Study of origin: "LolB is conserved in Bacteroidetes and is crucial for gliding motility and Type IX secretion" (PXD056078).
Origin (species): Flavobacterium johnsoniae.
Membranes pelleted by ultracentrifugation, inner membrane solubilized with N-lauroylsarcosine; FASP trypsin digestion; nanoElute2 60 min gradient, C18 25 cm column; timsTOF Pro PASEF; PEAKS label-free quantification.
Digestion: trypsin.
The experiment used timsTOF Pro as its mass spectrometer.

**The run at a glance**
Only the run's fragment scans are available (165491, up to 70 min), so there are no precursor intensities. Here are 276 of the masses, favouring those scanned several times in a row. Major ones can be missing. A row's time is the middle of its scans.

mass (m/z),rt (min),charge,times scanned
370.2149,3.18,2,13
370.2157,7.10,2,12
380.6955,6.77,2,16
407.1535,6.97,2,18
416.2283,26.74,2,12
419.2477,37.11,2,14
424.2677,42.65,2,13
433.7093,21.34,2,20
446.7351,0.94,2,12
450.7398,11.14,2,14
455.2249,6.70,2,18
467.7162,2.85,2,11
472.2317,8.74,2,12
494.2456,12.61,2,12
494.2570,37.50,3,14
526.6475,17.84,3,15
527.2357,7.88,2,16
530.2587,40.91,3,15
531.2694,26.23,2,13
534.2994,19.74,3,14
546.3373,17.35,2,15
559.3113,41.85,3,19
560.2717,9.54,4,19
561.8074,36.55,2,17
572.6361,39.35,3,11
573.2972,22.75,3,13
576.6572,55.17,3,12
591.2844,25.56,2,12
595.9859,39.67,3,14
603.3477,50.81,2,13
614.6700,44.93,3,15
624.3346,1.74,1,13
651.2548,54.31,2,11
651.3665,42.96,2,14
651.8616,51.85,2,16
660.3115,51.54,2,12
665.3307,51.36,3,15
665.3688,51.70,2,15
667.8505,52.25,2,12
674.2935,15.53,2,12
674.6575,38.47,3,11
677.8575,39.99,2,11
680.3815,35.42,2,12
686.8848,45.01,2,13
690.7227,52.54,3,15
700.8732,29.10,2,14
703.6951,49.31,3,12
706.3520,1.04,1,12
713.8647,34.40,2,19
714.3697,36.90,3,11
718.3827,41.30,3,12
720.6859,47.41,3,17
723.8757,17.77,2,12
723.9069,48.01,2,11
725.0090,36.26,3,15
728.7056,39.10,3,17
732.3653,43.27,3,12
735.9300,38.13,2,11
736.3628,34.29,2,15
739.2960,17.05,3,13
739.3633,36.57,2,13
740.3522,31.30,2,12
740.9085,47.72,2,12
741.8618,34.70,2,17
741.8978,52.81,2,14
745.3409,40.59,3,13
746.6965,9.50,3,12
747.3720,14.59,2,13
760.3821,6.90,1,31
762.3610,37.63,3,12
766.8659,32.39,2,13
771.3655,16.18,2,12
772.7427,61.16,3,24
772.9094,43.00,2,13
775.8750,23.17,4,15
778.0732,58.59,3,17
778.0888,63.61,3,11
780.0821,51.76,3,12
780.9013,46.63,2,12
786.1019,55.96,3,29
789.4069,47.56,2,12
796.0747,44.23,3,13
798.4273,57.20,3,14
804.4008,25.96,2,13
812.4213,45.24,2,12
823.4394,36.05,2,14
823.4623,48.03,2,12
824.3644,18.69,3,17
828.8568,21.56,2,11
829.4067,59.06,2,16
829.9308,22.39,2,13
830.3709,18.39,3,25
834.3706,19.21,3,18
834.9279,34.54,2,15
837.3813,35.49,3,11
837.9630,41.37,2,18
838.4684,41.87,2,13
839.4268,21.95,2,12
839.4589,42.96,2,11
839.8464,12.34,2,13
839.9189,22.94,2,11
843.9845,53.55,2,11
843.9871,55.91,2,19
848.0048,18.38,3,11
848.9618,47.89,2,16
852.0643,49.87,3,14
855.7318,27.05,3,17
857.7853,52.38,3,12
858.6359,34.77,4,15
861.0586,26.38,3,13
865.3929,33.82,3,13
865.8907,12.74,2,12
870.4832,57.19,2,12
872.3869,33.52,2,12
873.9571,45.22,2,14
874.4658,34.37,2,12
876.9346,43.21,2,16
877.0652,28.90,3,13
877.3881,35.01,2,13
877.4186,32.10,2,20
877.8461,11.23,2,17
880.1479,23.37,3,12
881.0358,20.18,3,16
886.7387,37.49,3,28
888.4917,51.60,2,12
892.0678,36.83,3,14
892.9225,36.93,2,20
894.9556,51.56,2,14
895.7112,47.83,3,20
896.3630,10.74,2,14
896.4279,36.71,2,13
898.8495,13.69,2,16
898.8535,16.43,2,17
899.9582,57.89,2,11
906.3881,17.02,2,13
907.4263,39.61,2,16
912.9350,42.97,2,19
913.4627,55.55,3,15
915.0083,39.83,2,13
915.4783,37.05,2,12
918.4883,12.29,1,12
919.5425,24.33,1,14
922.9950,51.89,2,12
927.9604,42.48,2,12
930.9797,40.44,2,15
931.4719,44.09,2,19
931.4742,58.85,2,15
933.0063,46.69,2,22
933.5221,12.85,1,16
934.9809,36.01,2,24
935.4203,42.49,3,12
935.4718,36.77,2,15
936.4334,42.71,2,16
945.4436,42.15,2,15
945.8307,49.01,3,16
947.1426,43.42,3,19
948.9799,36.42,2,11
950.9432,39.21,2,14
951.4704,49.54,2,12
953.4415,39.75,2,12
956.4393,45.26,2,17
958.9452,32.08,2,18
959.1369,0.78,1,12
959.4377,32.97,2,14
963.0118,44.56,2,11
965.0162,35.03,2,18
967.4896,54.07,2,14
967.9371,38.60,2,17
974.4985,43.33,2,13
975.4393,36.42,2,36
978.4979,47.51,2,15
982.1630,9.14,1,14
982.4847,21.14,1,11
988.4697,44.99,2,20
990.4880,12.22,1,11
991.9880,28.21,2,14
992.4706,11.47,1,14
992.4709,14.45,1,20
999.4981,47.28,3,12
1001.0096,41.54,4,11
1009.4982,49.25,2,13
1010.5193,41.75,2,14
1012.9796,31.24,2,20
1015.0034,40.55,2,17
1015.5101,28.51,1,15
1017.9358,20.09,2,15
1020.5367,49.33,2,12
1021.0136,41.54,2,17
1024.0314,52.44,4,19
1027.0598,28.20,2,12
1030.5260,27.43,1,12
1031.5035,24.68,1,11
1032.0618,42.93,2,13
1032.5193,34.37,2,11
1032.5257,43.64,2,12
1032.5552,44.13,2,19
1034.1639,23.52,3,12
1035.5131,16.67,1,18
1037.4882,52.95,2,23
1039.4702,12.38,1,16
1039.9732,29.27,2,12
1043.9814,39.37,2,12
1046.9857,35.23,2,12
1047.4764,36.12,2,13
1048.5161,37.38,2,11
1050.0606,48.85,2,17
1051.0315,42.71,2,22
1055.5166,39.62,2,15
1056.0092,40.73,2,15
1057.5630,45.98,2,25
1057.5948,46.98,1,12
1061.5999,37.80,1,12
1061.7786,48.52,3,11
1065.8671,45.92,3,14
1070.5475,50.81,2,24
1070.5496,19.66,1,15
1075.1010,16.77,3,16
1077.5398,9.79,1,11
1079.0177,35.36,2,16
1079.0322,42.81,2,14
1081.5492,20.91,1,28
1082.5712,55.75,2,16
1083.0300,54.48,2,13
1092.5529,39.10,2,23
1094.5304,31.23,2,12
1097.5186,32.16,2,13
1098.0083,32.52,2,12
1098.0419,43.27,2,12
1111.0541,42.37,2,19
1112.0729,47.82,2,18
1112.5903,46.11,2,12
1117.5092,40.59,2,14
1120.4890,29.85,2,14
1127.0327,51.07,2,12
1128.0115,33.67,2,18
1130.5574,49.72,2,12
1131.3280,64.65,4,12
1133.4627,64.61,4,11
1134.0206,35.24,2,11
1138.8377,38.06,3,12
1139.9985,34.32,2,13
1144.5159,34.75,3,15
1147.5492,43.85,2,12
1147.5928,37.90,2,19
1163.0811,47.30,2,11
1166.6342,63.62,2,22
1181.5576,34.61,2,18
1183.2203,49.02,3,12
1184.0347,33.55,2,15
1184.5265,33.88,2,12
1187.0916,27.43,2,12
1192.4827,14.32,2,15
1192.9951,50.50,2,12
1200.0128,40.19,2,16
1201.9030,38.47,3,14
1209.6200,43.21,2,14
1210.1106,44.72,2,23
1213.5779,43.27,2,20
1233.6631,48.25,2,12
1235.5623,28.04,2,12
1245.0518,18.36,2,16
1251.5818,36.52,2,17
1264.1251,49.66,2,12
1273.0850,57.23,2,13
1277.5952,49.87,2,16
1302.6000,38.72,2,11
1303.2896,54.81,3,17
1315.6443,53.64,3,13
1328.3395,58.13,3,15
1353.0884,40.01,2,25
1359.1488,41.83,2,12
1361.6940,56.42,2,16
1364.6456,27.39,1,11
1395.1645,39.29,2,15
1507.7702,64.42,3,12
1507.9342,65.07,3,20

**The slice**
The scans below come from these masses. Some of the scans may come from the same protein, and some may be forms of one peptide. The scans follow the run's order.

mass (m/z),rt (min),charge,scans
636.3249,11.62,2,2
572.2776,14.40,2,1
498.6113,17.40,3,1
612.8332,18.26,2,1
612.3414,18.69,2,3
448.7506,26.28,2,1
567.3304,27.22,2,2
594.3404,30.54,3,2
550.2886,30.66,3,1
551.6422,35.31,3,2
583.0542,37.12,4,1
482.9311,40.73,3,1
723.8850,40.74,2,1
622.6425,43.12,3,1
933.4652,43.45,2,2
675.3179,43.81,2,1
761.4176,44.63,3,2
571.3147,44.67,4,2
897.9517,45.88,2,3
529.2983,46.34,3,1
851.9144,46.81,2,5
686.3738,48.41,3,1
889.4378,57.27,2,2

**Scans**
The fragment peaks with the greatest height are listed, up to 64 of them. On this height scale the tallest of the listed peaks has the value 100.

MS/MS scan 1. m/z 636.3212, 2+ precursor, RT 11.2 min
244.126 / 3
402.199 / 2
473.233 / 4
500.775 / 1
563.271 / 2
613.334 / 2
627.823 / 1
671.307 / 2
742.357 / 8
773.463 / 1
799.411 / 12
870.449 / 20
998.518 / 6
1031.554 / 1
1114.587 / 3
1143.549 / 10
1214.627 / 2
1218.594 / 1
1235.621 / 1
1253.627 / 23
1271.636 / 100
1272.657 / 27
Candidates:
* GTDKAGEFYRK (prob. 99%)
Ions assigned: 799.411 -> y6+; 870.449 -> y7+; 1214.627 -> y10+; 402.199 -> b4+; 473.233 -> b5+; 563.271 -> b10++; 1271.636 -> prec+

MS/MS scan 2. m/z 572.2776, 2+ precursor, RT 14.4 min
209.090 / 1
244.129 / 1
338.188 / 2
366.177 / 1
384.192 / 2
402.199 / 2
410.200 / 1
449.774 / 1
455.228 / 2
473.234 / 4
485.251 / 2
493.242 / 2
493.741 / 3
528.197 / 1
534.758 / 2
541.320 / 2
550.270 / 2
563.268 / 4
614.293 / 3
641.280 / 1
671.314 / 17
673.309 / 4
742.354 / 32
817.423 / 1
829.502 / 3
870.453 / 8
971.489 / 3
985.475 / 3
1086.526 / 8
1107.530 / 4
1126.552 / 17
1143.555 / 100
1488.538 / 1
Relative to scan 1, this peptide measures about 128.09 Da lighter. Shared peaks include scan 1's b4+ and b5+. Moved by the same mass: scan 1's y6+ to 671.314 (y5+ here), y7+ to 742.354 (y6+ here), y10+ to 1086.526 (y9+ here).
Candidates:
* GTDKAGEFYR (prob. 99%)
Ions assigned: 338.188 -> y2+; 485.251 -> y3+; 614.293 -> y4+; 671.314 -> y5+; 742.354 -> y6+; 870.453 -> y7+; 985.475 -> y8+; 493.242 -> y8++; 1086.526 -> y9+; 402.199 -> b4+; 473.234 -> b5+; 534.758 -> y9-H2O++; 384.192 -> b4-H2O+; 455.228 -> b5-H2O+; 563.268 -> prec-H2O++

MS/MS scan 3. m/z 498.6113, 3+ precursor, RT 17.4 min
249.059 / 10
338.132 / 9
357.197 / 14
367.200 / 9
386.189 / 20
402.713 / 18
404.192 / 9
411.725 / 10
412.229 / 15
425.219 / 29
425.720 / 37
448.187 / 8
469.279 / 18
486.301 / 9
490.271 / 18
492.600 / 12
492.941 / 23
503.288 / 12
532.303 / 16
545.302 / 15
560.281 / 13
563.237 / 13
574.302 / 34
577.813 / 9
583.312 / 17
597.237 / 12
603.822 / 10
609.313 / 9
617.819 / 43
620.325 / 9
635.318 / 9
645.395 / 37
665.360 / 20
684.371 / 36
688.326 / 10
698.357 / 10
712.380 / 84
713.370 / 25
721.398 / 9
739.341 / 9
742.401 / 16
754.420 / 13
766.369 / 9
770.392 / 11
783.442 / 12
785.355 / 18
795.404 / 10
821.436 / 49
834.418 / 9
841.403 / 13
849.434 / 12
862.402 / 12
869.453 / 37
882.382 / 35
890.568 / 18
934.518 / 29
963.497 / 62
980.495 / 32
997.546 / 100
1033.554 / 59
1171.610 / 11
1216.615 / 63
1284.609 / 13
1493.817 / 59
Candidates:
* NRVVNEHLANSLK (prob. 99%)
Ions assigned: 532.303 -> y5+; 645.395 -> y6+; 712.380 -> b6+; 849.434 -> b7+; 425.219 -> b7++; 1033.554 -> b9+; 574.302 -> b10++; 617.819 -> b11++; 603.822 -> y11-NH3++; 1216.615 -> b11-H2O+; 609.313 -> b11-NH3++; 665.360 -> b12-H2O++; 821.436 -> a7+; 492.600 -> prec-H2O+++; 492.941 -> prec-NH3+++; 1493.817 -> prec+

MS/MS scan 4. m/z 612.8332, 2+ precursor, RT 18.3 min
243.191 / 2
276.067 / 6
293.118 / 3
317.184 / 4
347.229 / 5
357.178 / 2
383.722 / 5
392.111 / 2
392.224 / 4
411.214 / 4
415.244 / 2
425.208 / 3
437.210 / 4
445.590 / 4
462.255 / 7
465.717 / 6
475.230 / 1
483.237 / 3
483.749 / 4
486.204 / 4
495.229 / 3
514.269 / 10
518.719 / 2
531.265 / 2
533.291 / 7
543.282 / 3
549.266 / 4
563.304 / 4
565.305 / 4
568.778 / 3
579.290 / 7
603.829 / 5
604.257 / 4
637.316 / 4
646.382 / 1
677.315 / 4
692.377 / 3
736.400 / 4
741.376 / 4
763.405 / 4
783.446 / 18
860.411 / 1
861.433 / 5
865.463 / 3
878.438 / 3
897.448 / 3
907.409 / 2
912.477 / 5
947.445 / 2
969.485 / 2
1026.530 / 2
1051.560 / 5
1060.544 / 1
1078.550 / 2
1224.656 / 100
Candidates:
* VVNEHLAN[Deamidated]SLK (prob. 99%)
Ions assigned: 347.229 -> y3+; 462.255 -> y4+; 533.291 -> y5+; 646.382 -> y6+; 783.446 -> y7+; 392.224 -> y7++; 912.477 -> y8+; 1026.530 -> y9+; 563.304 -> y10++; 579.290 -> b5+; 692.377 -> b6+; 763.405 -> b7+; 878.438 -> b8+; 483.237 -> b9++; 1078.550 -> b10+; 425.208 -> b4-NH3+; 860.411 -> b8-H2O+; 947.445 -> b9-H2O+; 1060.544 -> b10-H2O+; 531.265 -> b10-NH3++; 603.829 -> prec-H2O++; 1224.656 -> prec+

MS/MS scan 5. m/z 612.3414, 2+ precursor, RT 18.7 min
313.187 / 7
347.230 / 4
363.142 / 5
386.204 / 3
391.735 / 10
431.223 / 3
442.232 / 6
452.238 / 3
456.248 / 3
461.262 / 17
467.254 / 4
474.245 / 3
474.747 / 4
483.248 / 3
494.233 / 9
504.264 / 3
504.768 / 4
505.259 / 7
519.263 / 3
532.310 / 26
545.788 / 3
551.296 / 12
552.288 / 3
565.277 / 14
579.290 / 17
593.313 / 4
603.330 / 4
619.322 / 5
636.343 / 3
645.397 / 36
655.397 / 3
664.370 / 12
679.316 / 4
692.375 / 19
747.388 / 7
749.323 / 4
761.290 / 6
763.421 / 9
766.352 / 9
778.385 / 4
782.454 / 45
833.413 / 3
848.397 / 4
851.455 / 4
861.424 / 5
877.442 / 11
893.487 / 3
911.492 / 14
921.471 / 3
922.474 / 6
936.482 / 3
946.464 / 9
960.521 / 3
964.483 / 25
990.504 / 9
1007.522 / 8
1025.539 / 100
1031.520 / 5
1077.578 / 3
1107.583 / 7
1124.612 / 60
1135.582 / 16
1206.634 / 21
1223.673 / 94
Against scan 4, the neutral mass is about 0.98 Da lighter. Recurring here: scan 4's b5+, b6+, b7+ and y3+. Shifted by that mass: that scan's b8+ to 877.442, b10+ to 1077.578, y5+ to 532.310, y6+ to 645.397, y7+ to 782.454.
Candidates:
* VVNEHLANSLK (prob. 99%)
Ions assigned: 347.230 -> y3+; 532.310 -> y5+; 645.397 -> y6+; 782.454 -> y7+; 391.735 -> y7++; 911.492 -> y8+; 456.248 -> y8++; 1025.539 -> y9+; 1124.612 -> y10+; 313.187 -> b3+; 442.232 -> b4+; 579.290 -> b5+; 692.375 -> b6+; 763.421 -> b7+; 877.442 -> b8+; 964.483 -> b9+; 1077.578 -> b10+; 893.487 -> y8-H2O+; 1007.522 -> y9-H2O+; 504.264 -> y9-H2O++; 504.768 -> y9-NH3++; 1107.583 -> y10-NH3+; 946.464 -> b9-H2O+; 551.296 -> a5+; 603.330 -> prec-H2O++; 1223.673 -> prec+; 386.204 -> internal LANS

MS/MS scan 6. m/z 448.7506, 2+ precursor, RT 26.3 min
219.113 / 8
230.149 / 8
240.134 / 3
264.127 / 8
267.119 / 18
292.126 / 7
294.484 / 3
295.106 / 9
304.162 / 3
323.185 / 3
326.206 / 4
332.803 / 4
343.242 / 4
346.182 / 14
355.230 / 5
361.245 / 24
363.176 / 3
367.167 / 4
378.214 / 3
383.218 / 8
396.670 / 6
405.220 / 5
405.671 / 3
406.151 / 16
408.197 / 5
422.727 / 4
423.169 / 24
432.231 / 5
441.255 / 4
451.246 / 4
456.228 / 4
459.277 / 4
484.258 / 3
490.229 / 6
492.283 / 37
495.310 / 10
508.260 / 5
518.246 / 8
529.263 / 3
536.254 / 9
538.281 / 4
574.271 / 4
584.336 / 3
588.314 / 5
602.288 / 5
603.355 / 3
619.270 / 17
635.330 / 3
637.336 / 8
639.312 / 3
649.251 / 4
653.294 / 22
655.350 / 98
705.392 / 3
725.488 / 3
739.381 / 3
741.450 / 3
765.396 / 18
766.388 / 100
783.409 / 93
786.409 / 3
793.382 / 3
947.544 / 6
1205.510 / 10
Candidates:
* IQYMLTK (prob. 98%)
Ions assigned: 361.245 -> y3+; 492.283 -> y4+; 655.350 -> y5+; 783.409 -> y6+; 536.254 -> b4+; 230.149 -> y2-H2O+; 637.336 -> y5-H2O+; 765.396 -> y6-H2O+; 766.388 -> y6-NH3+; 518.246 -> b4-H2O+; 508.260 -> a4+; 346.182 -> internal MLT; 408.197 -> internal YML; 423.169 -> internal QYM

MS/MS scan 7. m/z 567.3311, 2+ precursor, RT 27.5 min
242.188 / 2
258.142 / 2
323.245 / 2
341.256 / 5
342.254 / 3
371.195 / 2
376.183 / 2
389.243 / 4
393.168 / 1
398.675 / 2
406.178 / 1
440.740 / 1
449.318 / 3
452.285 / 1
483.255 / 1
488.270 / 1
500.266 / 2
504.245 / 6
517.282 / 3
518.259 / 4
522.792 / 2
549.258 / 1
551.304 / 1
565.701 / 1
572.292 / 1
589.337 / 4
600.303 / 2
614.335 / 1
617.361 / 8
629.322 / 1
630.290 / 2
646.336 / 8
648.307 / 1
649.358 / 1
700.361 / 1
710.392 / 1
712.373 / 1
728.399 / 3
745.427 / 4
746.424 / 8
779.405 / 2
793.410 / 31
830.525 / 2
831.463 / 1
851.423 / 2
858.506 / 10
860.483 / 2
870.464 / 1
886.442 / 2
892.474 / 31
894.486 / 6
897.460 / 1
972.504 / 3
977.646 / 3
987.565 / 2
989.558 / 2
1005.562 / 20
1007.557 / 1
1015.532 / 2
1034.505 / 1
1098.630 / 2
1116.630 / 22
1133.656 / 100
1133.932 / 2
Candidates:
* KLVFEQIEK (prob. 99%)
Ions assigned: 389.243 -> y3+; 646.336 -> y5+; 793.410 -> y6+; 892.474 -> y7+; 1005.562 -> y8+; 242.188 -> b2+; 341.256 -> b3+; 617.361 -> b5+; 745.427 -> b6+; 858.506 -> b7+; 987.565 -> b8+; 258.142 -> y2-H2O+; 500.266 -> y4-NH3+; 629.322 -> y5-NH3+; 323.245 -> b3-H2O+; 728.399 -> b6-NH3+; 1133.656 -> prec+; 371.195 -> internal EQI; 504.245 -> internal VFEQ; 518.259 -> internal FEQI

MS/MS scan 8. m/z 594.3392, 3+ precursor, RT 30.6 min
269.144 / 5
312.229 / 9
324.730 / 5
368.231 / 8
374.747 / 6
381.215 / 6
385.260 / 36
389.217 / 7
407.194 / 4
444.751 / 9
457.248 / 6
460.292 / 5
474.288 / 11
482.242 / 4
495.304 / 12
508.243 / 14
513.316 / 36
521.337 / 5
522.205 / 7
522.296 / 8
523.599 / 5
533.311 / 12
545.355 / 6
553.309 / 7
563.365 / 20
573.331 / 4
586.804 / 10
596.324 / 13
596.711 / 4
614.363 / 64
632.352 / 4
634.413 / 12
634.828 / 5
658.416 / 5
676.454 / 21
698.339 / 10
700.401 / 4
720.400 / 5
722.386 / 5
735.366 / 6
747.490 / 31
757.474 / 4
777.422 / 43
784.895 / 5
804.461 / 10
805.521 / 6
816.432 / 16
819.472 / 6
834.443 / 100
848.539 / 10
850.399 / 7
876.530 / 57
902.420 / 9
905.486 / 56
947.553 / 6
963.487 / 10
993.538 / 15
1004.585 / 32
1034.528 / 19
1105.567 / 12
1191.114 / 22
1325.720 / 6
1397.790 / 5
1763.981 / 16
Candidates:
* KHALLLAEAGYTQPIR (prob. 99%)
Ions assigned: 385.260 -> y3+; 513.316 -> y4+; 614.363 -> y5+; 777.422 -> y6+; 389.217 -> y6++; 834.443 -> y7+; 905.486 -> y8+; 1034.528 -> y9+; 1105.567 -> y10+; 563.365 -> b5+; 676.454 -> b6+; 747.490 -> b7+; 876.530 -> b8+; 474.288 -> b9++; 1004.585 -> b10+; 368.231 -> y3-NH3+; 495.304 -> y4-H2O+; 816.432 -> y7-H2O+; 545.355 -> b5-H2O+; 848.539 -> a8+

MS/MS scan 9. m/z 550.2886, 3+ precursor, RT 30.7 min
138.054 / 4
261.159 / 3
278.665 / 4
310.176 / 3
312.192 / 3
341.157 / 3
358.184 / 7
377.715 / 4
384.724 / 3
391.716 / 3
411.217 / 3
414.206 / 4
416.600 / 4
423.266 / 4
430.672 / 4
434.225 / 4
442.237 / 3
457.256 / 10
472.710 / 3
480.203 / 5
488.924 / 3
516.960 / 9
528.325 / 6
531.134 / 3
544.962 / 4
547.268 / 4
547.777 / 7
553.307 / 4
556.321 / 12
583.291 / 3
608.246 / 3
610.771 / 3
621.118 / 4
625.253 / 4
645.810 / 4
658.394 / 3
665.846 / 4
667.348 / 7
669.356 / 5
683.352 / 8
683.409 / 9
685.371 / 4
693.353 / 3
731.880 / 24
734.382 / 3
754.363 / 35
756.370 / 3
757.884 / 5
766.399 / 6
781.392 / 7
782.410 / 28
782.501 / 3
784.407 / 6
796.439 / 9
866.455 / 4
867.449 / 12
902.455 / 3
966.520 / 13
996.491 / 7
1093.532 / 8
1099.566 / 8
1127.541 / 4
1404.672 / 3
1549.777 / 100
Candidates:
* VSNRVPEISDELYK (prob. 99%)
Ions assigned: 310.176 -> y2+; 423.266 -> y3+; 754.363 -> y6+; 867.449 -> y7+; 434.225 -> y7++; 996.491 -> y8+; 1093.532 -> y9+; 547.268 -> y9++; 731.880 -> y12++; 1549.777 -> y13+; 457.256 -> b4+; 556.321 -> b5+; 278.665 -> b5++; 782.410 -> b7+; 391.716 -> b7++; 665.846 -> y11-H2O++; 766.399 -> y13-H2O++; 528.325 -> a5+; 358.184 -> internal SNR

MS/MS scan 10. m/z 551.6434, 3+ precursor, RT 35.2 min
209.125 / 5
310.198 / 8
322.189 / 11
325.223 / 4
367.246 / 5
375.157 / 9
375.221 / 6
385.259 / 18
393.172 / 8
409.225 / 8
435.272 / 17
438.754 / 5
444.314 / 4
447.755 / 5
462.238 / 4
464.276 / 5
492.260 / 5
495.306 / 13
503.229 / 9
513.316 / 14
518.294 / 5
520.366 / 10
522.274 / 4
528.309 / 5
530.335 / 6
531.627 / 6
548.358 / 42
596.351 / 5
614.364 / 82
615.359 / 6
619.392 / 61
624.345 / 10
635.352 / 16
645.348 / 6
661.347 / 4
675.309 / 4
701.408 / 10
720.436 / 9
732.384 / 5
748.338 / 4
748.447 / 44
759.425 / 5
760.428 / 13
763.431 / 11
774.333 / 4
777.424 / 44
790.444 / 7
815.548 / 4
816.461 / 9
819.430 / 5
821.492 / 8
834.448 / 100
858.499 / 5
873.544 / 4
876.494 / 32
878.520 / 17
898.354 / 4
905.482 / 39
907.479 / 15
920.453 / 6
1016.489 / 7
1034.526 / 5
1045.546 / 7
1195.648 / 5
Relative to scan 8, the neutral mass is about 128.09 Da lighter. Recurring here: scan 8's y3+, y4+, y5+, y6+, y7+, y8+ and y9+. Moved by the same mass: scan 8's b5+ to 435.272 (b4+ here), b6+ to 548.358 (b5+ here), b7+ to 619.392 (b6+ here), b8+ to 748.447 (b7+ here), b10+ to 876.494 (b9+ here).
Candidates:
* HALLLAEAGYTQPIR (prob. 99%)
Ions assigned: 385.259 -> y3+; 513.316 -> y4+; 614.364 -> y5+; 777.424 -> y6+; 834.448 -> y7+; 905.482 -> y8+; 1034.526 -> y9+; 322.189 -> b3+; 435.272 -> b4+; 548.358 -> b5+; 619.392 -> b6+; 310.198 -> b6++; 748.447 -> b7+; 876.494 -> b9+; 438.754 -> b9++; 367.246 -> y3-H2O+; 495.306 -> y4-H2O+; 596.351 -> y5-H2O+; 759.425 -> y6-H2O+; 530.335 -> b5-H2O+; 858.499 -> b9-H2O+; 720.436 -> a7+

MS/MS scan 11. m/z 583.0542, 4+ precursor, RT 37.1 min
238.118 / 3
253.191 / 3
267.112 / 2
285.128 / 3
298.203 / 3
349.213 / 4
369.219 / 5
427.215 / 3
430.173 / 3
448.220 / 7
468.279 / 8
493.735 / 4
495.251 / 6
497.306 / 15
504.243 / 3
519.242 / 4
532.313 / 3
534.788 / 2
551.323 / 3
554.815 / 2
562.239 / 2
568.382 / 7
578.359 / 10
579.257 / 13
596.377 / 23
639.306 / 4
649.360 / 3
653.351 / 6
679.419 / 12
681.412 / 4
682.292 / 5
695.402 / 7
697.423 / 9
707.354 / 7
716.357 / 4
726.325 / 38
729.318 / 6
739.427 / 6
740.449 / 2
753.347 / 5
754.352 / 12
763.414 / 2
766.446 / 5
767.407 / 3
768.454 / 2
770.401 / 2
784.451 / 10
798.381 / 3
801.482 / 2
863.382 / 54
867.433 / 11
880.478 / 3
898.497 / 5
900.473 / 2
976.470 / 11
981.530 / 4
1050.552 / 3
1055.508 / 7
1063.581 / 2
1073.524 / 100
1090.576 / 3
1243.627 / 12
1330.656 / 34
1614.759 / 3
Candidates:
* KPGTLVTSNTSGIPIHFMSEGR (prob. 99%)
Ions assigned: 448.220 -> y4+; 579.257 -> y5+; 726.325 -> y6+; 863.382 -> y7+; 976.470 -> y8+; 1073.524 -> y9+; 1243.627 -> y11+; 1330.656 -> y12+; 716.357 -> y13++; 497.306 -> b5+; 596.377 -> b6+; 697.423 -> b7+; 349.213 -> b7++; 784.451 -> b8+; 898.497 -> b9+; 562.239 -> y5-NH3+; 1055.508 -> y9-H2O+; 707.354 -> y13-H2O++; 1614.759 -> y15-H2O+; 578.359 -> b6-H2O+; 679.419 -> b7-H2O+; 766.446 -> b8-H2O+; 880.478 -> b9-H2O+; 981.530 -> b10-H2O+; 534.788 -> b11-H2O++; 568.382 -> a6+; 468.279 -> internal PGTLV

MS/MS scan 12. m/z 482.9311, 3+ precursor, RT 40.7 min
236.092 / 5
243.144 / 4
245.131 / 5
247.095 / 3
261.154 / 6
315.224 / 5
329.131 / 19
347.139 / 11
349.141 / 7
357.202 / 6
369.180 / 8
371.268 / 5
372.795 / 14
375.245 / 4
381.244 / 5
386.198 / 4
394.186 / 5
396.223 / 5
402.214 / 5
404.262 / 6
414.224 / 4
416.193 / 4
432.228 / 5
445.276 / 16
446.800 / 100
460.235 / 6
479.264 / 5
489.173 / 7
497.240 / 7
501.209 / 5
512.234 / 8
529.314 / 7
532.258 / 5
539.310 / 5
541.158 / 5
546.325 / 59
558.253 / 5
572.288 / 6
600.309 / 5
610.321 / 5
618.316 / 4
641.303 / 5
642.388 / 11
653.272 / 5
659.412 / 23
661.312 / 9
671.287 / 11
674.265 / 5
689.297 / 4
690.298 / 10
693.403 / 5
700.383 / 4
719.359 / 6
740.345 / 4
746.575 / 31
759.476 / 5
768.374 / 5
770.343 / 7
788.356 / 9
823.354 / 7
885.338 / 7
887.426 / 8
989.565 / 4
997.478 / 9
Candidates:
* MNTIGGDVLTAINK (prob. 90%)
Ions assigned: 261.154 -> y2+; 445.276 -> y4+; 546.325 -> y5+; 659.412 -> y6+; 347.139 -> b3+; 689.297 -> b7+; 788.356 -> b8+; 243.144 -> y2-H2O+; 642.388 -> y6-NH3+; 329.131 -> b3-H2O+; 671.287 -> b7-H2O+; 770.343 -> b8-H2O+

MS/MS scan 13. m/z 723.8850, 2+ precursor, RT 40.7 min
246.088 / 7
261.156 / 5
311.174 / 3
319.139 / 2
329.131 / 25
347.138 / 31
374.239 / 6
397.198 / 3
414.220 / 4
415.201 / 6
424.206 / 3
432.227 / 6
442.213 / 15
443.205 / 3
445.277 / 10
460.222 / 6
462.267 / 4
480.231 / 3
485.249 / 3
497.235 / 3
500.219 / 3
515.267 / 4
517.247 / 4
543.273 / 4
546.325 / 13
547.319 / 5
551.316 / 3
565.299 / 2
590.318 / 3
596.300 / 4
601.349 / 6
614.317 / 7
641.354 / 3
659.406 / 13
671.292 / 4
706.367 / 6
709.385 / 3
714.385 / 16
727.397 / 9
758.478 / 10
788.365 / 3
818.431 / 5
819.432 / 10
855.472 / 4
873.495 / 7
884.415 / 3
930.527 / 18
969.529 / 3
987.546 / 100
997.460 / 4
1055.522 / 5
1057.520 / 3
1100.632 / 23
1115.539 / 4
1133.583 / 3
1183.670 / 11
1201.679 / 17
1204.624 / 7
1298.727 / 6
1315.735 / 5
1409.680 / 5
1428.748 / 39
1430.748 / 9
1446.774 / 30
The same neutral mass as scan 12, at another charge and at about the same time. The peaks in common include scan 12's b3+, b8+, y2+, y4+, y5+ and y6+.
Candidates:
* MNTIGGDVLTAINK (prob. 99%)
Ions assigned: 261.156 -> y2+; 374.239 -> y3+; 445.277 -> y4+; 546.325 -> y5+; 659.406 -> y6+; 758.478 -> y7+; 930.527 -> y9+; 987.546 -> y10+; 1100.632 -> y11+; 1201.679 -> y12+; 601.349 -> y12++; 1315.735 -> y13+; 246.088 -> b2+; 347.138 -> b3+; 460.222 -> b4+; 517.247 -> b5+; 788.365 -> b8+; 969.529 -> y10-H2O+; 1183.670 -> y12-H2O+; 329.131 -> b3-H2O+; 442.213 -> b4-H2O+; 500.219 -> b5-NH3+; 884.415 -> b9-NH3+; 1055.522 -> b11-H2O+; 432.227 -> a4+

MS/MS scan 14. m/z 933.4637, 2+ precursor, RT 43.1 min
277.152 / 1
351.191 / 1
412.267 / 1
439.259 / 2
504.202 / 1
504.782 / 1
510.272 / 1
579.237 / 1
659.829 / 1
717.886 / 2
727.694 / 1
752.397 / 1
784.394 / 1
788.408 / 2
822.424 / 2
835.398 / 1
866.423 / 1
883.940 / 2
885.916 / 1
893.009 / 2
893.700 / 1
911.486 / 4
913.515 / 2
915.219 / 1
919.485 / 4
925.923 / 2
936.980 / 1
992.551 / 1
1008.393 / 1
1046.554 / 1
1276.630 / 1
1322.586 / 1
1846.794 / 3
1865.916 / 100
Candidates:
* VPEISDELYKIDDAMK (prob. 90%)
Ions assigned: 579.237 -> y5+; 835.398 -> y14++; 883.940 -> y15++; 439.259 -> b4+; 1865.916 -> prec+

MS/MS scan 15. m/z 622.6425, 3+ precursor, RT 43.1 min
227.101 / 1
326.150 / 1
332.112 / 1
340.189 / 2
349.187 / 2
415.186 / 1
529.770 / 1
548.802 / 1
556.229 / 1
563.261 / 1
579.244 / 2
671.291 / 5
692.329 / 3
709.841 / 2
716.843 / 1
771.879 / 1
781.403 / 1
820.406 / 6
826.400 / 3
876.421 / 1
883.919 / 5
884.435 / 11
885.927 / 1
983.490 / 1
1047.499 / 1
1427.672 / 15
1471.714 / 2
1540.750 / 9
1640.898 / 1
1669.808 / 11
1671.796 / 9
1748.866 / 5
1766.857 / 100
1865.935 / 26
Candidates:
* VPEISDELYKIDDAMK (prob. 99%)
Ions assigned: 349.187 -> y3+; 579.244 -> y5+; 692.329 -> y6+; 983.490 -> y8+; 1427.672 -> y12+; 1540.750 -> y13+; 1669.808 -> y14+; 1766.857 -> y15+; 883.919 -> y15++; 826.400 -> y14-H2O++; 1748.866 -> y15-H2O+; 227.101 -> internal PE; 340.189 -> internal PEI; 671.291 -> internal PEISDE

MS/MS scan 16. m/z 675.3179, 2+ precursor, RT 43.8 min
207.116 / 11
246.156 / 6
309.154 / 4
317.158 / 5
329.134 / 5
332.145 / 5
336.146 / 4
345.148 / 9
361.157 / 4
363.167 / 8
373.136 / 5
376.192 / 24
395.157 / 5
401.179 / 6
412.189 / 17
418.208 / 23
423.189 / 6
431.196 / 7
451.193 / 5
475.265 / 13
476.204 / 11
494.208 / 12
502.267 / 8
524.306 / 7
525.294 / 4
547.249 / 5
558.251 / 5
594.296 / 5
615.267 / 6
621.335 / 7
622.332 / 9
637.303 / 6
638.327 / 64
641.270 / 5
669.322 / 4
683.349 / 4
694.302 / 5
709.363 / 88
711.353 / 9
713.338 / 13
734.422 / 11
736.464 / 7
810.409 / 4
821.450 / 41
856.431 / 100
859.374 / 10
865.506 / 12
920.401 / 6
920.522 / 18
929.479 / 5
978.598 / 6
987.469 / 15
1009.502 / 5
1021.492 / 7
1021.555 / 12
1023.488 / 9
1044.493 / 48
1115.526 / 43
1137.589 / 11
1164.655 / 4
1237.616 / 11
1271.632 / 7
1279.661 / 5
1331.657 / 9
Candidates:
* SFAGMFAYVSNR (prob. 99%)
Ions assigned: 376.192 -> y3+; 475.265 -> y4+; 638.327 -> y5+; 709.363 -> y6+; 856.431 -> y7+; 987.469 -> y8+; 1044.493 -> y9+; 1115.526 -> y10+; 363.167 -> b4+; 494.208 -> b5+; 641.270 -> b6+; 476.204 -> b5-H2O+; 694.302 -> b7-H2O+; 207.116 -> a2+

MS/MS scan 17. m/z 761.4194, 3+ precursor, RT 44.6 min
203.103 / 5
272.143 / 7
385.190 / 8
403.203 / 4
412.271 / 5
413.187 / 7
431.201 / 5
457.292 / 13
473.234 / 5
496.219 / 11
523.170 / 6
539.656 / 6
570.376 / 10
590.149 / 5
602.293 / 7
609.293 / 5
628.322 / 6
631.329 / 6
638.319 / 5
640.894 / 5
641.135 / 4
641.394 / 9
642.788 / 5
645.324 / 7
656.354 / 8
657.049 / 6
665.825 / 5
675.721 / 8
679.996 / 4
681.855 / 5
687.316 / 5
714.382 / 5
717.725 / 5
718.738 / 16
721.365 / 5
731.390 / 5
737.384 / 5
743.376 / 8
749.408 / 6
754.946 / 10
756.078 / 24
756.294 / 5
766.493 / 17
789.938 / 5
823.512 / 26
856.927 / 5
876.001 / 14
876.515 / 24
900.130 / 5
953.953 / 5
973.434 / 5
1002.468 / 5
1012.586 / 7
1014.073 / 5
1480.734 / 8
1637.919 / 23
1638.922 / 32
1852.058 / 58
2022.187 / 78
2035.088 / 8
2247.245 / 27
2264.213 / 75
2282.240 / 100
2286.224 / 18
Candidates:
* EMGLTIEEVDKLTGPVIGRPK (prob. 99%)
Ions assigned: 457.292 -> y4+; 570.376 -> y5+; 766.493 -> y7+; 823.512 -> y8+; 640.894 -> y12++; 754.946 -> y14++; 1637.919 -> y15+; 876.001 -> y16++; 1852.058 -> y17+; 2022.187 -> y19+; 431.201 -> b4+; 645.324 -> b6+; 1002.468 -> b9+; 856.927 -> b16++; 413.187 -> b4-H2O+; 721.365 -> b13-H2O++; 403.203 -> a4+; 2282.240 -> prec+; 1638.922 -> y15+ 13C

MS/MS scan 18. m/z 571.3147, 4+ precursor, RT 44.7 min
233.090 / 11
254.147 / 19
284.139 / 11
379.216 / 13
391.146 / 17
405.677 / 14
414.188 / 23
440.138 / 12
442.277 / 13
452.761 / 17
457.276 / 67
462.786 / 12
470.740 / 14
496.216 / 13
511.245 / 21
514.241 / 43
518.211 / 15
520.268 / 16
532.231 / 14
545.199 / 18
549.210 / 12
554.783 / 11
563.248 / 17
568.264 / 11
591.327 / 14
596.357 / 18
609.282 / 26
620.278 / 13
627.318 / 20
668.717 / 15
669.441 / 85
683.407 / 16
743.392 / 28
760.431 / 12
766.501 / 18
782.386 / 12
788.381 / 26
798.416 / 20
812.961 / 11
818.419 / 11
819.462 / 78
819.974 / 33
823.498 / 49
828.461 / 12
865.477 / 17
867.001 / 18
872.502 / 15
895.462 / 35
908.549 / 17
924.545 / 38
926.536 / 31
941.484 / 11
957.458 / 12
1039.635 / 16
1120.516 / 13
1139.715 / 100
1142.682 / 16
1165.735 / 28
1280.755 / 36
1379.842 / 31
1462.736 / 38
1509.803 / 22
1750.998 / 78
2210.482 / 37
Candidates:
* EMGLTIEEVDKLTGPVIGRPK (prob. 90%)
Ions assigned: 669.441 -> y6+; 766.501 -> y7+; 924.545 -> y9+; 462.786 -> y9++; 1165.735 -> y11+; 1280.755 -> y12+; 1379.842 -> y13+; 819.462 -> y15++; 1750.998 -> y16+; 926.536 -> y17++; 867.001 -> y16-H2O++; 514.241 -> b5-H2O+; 627.318 -> b6-H2O+; 798.416 -> b15-H2O++

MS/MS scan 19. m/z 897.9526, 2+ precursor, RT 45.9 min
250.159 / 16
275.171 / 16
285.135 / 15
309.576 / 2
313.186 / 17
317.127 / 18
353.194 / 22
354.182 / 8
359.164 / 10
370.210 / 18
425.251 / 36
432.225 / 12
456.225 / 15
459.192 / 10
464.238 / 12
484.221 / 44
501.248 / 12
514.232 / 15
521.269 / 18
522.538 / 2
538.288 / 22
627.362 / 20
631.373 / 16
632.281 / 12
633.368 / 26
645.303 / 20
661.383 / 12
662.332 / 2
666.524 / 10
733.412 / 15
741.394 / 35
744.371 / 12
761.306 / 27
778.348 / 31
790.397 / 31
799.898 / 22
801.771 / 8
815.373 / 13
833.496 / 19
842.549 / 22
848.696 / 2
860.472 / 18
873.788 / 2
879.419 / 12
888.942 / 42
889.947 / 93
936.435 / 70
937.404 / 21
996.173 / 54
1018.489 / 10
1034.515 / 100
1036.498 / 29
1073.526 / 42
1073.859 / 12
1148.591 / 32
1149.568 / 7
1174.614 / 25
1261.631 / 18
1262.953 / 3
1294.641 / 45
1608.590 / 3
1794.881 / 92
Candidates:
* QALGMFLVGTDQMQAGK (prob. 90%)
Ions assigned: 275.171 -> y3+; 662.332 -> y6+; 1294.641 -> y12+; 313.186 -> b3+; 370.210 -> b4+; 501.248 -> b5+; 860.472 -> b8+; 1261.631 -> b12+; 645.303 -> y6-NH3+; 484.221 -> b5-NH3+; 744.371 -> b7-NH3+; 888.942 -> prec-H2O++; 1794.881 -> prec+

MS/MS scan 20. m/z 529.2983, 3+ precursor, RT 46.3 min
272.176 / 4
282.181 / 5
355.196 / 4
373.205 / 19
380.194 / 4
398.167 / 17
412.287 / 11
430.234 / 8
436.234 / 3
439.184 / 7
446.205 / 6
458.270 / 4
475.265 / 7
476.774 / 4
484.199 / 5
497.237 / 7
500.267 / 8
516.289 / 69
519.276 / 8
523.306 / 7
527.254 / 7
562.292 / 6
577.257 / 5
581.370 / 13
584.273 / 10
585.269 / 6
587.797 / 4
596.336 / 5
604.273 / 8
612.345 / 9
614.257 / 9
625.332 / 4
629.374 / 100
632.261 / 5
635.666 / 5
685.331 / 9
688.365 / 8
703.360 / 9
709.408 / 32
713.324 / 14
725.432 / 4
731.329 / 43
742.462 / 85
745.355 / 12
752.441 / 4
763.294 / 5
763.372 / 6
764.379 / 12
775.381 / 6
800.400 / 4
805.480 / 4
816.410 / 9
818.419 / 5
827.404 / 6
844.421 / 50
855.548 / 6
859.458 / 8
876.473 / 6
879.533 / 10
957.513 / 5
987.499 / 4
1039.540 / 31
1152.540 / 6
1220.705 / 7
Candidates:
* VPGQDSFIILNNIR (prob. 90%)
Ions assigned: 516.289 -> y4+; 629.374 -> y5+; 742.462 -> y6+; 855.548 -> y7+; 497.237 -> b5+; 584.273 -> b6+; 731.329 -> b7+; 844.421 -> b8+; 957.513 -> b9+; 612.345 -> y5-NH3+; 725.432 -> y6-NH3+; 713.324 -> b7-H2O+; 827.404 -> b8-NH3+; 398.167 -> internal PGQD

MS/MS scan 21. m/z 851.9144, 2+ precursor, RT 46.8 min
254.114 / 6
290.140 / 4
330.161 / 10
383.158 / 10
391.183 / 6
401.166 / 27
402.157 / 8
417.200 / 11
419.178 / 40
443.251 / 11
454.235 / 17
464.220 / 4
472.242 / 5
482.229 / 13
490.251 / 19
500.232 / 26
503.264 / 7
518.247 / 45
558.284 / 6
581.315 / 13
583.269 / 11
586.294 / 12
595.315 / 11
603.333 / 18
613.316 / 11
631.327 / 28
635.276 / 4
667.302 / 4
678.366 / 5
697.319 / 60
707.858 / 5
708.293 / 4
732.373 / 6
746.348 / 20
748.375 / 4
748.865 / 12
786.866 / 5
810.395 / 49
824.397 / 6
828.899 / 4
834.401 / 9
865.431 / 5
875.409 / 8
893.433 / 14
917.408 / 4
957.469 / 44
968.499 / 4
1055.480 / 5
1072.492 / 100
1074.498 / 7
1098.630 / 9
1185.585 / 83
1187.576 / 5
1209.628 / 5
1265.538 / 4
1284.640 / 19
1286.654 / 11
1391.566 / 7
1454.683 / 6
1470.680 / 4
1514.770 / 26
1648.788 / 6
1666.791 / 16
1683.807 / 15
Candidates:
* TSTEVLDFLNEYGSK (prob. 99%)
Ions assigned: 454.235 -> y4+; 583.269 -> y5+; 697.319 -> y6+; 810.395 -> y7+; 957.469 -> y8+; 1072.492 -> y9+; 1185.585 -> y10+; 1284.640 -> y11+; 290.140 -> b3+; 419.178 -> b4+; 518.247 -> b5+; 631.327 -> b6+; 746.348 -> b7+; 893.433 -> b8+; 1055.480 -> y9-NH3+; 748.865 -> y13-H2O++; 401.166 -> b4-H2O+; 500.232 -> b5-H2O+; 613.316 -> b6-H2O+; 875.409 -> b8-H2O+; 391.183 -> a4+; 490.251 -> a5+; 603.333 -> a6+; 865.431 -> a8+; 417.200 -> internal STEV; 443.251 -> internal TEVL

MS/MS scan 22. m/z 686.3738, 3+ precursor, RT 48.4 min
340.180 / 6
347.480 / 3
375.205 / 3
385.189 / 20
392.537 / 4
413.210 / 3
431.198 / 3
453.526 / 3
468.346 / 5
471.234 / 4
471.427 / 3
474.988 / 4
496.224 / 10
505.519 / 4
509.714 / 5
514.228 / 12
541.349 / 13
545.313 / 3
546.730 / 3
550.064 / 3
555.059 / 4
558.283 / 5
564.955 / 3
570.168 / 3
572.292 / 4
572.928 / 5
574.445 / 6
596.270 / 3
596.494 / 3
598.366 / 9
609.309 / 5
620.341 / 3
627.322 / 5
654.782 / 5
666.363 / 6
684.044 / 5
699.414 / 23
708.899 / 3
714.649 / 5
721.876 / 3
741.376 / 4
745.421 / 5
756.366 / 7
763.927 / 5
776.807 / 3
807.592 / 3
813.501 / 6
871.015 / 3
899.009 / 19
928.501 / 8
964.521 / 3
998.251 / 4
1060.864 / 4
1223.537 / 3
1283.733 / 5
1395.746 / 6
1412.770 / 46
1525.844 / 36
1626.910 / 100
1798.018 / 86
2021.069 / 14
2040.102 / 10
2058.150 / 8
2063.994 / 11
Compared with scan 17, the neutral mass is about 225.14 Da lighter. The peaks in common include scan 17's b4+. Moved by the same mass: scan 17's y7+ to 541.349 (y5+ here), y8+ to 598.366 (y6+ here), y15+ to 1412.770 (y13+ here), y17+ to 1626.910 (y15+ here).
Candidates:
* EMGLTIEEVDKLTGPVIGR (prob. 99%)
Ions assigned: 541.349 -> y5+; 598.366 -> y6+; 699.414 -> y7+; 1283.733 -> y12+; 1412.770 -> y13+; 1525.844 -> y14+; 1626.910 -> y15+; 899.009 -> y17++; 964.521 -> y18++; 431.198 -> b4+; 1395.746 -> y13-NH3+; 514.228 -> b5-H2O+; 627.322 -> b6-H2O+; 756.366 -> b7-H2O+

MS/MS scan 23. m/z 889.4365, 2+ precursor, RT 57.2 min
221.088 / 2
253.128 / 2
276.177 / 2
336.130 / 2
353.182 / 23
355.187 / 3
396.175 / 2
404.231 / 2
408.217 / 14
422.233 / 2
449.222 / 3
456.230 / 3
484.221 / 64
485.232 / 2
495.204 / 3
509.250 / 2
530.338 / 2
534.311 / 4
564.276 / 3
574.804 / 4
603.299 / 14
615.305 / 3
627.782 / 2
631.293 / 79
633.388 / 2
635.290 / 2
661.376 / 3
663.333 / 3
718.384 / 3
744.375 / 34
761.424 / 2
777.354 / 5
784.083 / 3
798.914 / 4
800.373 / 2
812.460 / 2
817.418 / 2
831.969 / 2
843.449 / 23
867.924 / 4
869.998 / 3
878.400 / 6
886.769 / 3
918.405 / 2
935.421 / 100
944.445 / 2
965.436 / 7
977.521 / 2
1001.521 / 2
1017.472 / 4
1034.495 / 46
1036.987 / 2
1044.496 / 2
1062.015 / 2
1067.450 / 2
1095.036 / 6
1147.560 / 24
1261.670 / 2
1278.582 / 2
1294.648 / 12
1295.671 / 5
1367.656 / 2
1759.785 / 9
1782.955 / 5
Compared with scan 19, the neutral mass is about 17.03 Da lighter. Shared peaks include scan 19's y12+. Moved by the same mass: scan 19's b4+ to 353.182, b5+ to 484.221, b8+ to 843.449.
Candidates:
* [Gln->pyro-Glu]-QALGMFLVGTDQMQAGK (prob. 90%)
Ions assigned: 777.354 -> y7+; 878.400 -> y8+; 935.421 -> y9+; 1034.495 -> y10+; 1147.560 -> y11+; 1294.648 -> y12+; 353.182 -> b4+; 484.221 -> b5+; 631.293 -> b6+; 744.375 -> b7+; 843.449 -> b8+; 1001.521 -> b10+; 918.405 -> y9-NH3+; 1017.472 -> y10-NH3+; 456.230 -> a5+; 603.299 -> a6+; 449.222 -> internal LGMF

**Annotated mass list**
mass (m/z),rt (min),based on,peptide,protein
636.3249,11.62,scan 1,GTDKAGEFYRK,"3-hydroxyacyl-CoA dehydrogenase, NAD-binding (A5FAL7)"
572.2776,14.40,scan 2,GTDKAGEFYR,"3-hydroxyacyl-CoA dehydrogenase, NAD-binding (A5FAL7)"
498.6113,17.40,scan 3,NRVVNEHLANSLK,"3-hydroxyacyl-CoA dehydrogenase, NAD-binding (A5FAL7)"
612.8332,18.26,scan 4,VVNEHLAN[Deamidated]SLK,"3-hydroxyacyl-CoA dehydrogenase, NAD-binding (A5FAL7)"
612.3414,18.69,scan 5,VVNEHLANSLK,"3-hydroxyacyl-CoA dehydrogenase, NAD-binding (A5FAL7)"
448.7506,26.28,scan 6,IQYMLTK,"3-hydroxyacyl-CoA dehydrogenase, NAD-binding (A5FAL7)"
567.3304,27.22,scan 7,KLVFEQIEK,"3-hydroxyacyl-CoA dehydrogenase, NAD-binding (A5FAL7)"
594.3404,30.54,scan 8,KHALLLAEAGYTQPIR,"3-hydroxyacyl-CoA dehydrogenase, NAD-binding (A5FAL7)"
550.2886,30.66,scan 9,VSNRVPEISDELYK,"3-hydroxyacyl-CoA dehydrogenase, NAD-binding (A5FAL7)"
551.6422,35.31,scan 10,HALLLAEAGYTQPIR,"3-hydroxyacyl-CoA dehydrogenase, NAD-binding (A5FAL7)"
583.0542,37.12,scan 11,KPGTLVTSNTSGIPIHFMSEGR,"3-hydroxyacyl-CoA dehydrogenase, NAD-binding (A5FAL7)"
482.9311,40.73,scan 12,MNTIGGDVLTAINK,"3-hydroxyacyl-CoA dehydrogenase, NAD-binding (A5FAL7)"
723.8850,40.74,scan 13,MNTIGGDVLTAINK,"3-hydroxyacyl-CoA dehydrogenase, NAD-binding (A5FAL7)"
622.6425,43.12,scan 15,VPEISDELYKIDDAMK,"3-hydroxyacyl-CoA dehydrogenase, NAD-binding (A5FAL7)"
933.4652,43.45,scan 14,VPEISDELYKIDDAMK,"3-hydroxyacyl-CoA dehydrogenase, NAD-binding (A5FAL7)"
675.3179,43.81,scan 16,SFAGMFAYVSNR,"3-hydroxyacyl-CoA dehydrogenase, NAD-binding (A5FAL7)"
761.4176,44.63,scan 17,EMGLTIEEVDKLTGPVIGRPK,"3-hydroxyacyl-CoA dehydrogenase, NAD-binding (A5FAL7)"
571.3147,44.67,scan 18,EMGLTIEEVDKLTGPVIGRPK,"3-hydroxyacyl-CoA dehydrogenase, NAD-binding (A5FAL7)"
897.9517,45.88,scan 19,QALGMFLVGTDQMQAGK,"3-hydroxyacyl-CoA dehydrogenase, NAD-binding (A5FAL7)"
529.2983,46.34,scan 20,VPGQDSFIILNNIR,"3-hydroxyacyl-CoA dehydrogenase, NAD-binding (A5FAL7)"
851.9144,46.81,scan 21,TSTEVLDFLNEYGSK,"3-hydroxyacyl-CoA dehydrogenase, NAD-binding (A5FAL7)"
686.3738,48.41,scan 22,EMGLTIEEVDKLTGPVIGR,"3-hydroxyacyl-CoA dehydrogenase, NAD-binding (A5FAL7)"
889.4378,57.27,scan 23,[Gln->pyro-Glu]-QALGMFLVGTDQMQAGK,"3-hydroxyacyl-CoA dehydrogenase, NAD-binding (A5FAL7)"

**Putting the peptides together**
- Scans 1, 2, 3, 4, 5, 6, 7, 8, 9, 10, 11, 12, 13, 14, 15, 16, 17, 18, 19, 20, 21, 22 and 23: 18 peptides of 3-hydroxyacyl-CoA dehydrogenase, NAD-binding (Fjoh_4753, A5FAL7). These scans cover residues 59-71, 116-124, 127-148, 179-193, 227-247, 353-391, 459-472, 501-514, 689-704, 714-730 and 784-790 of its 796 residues.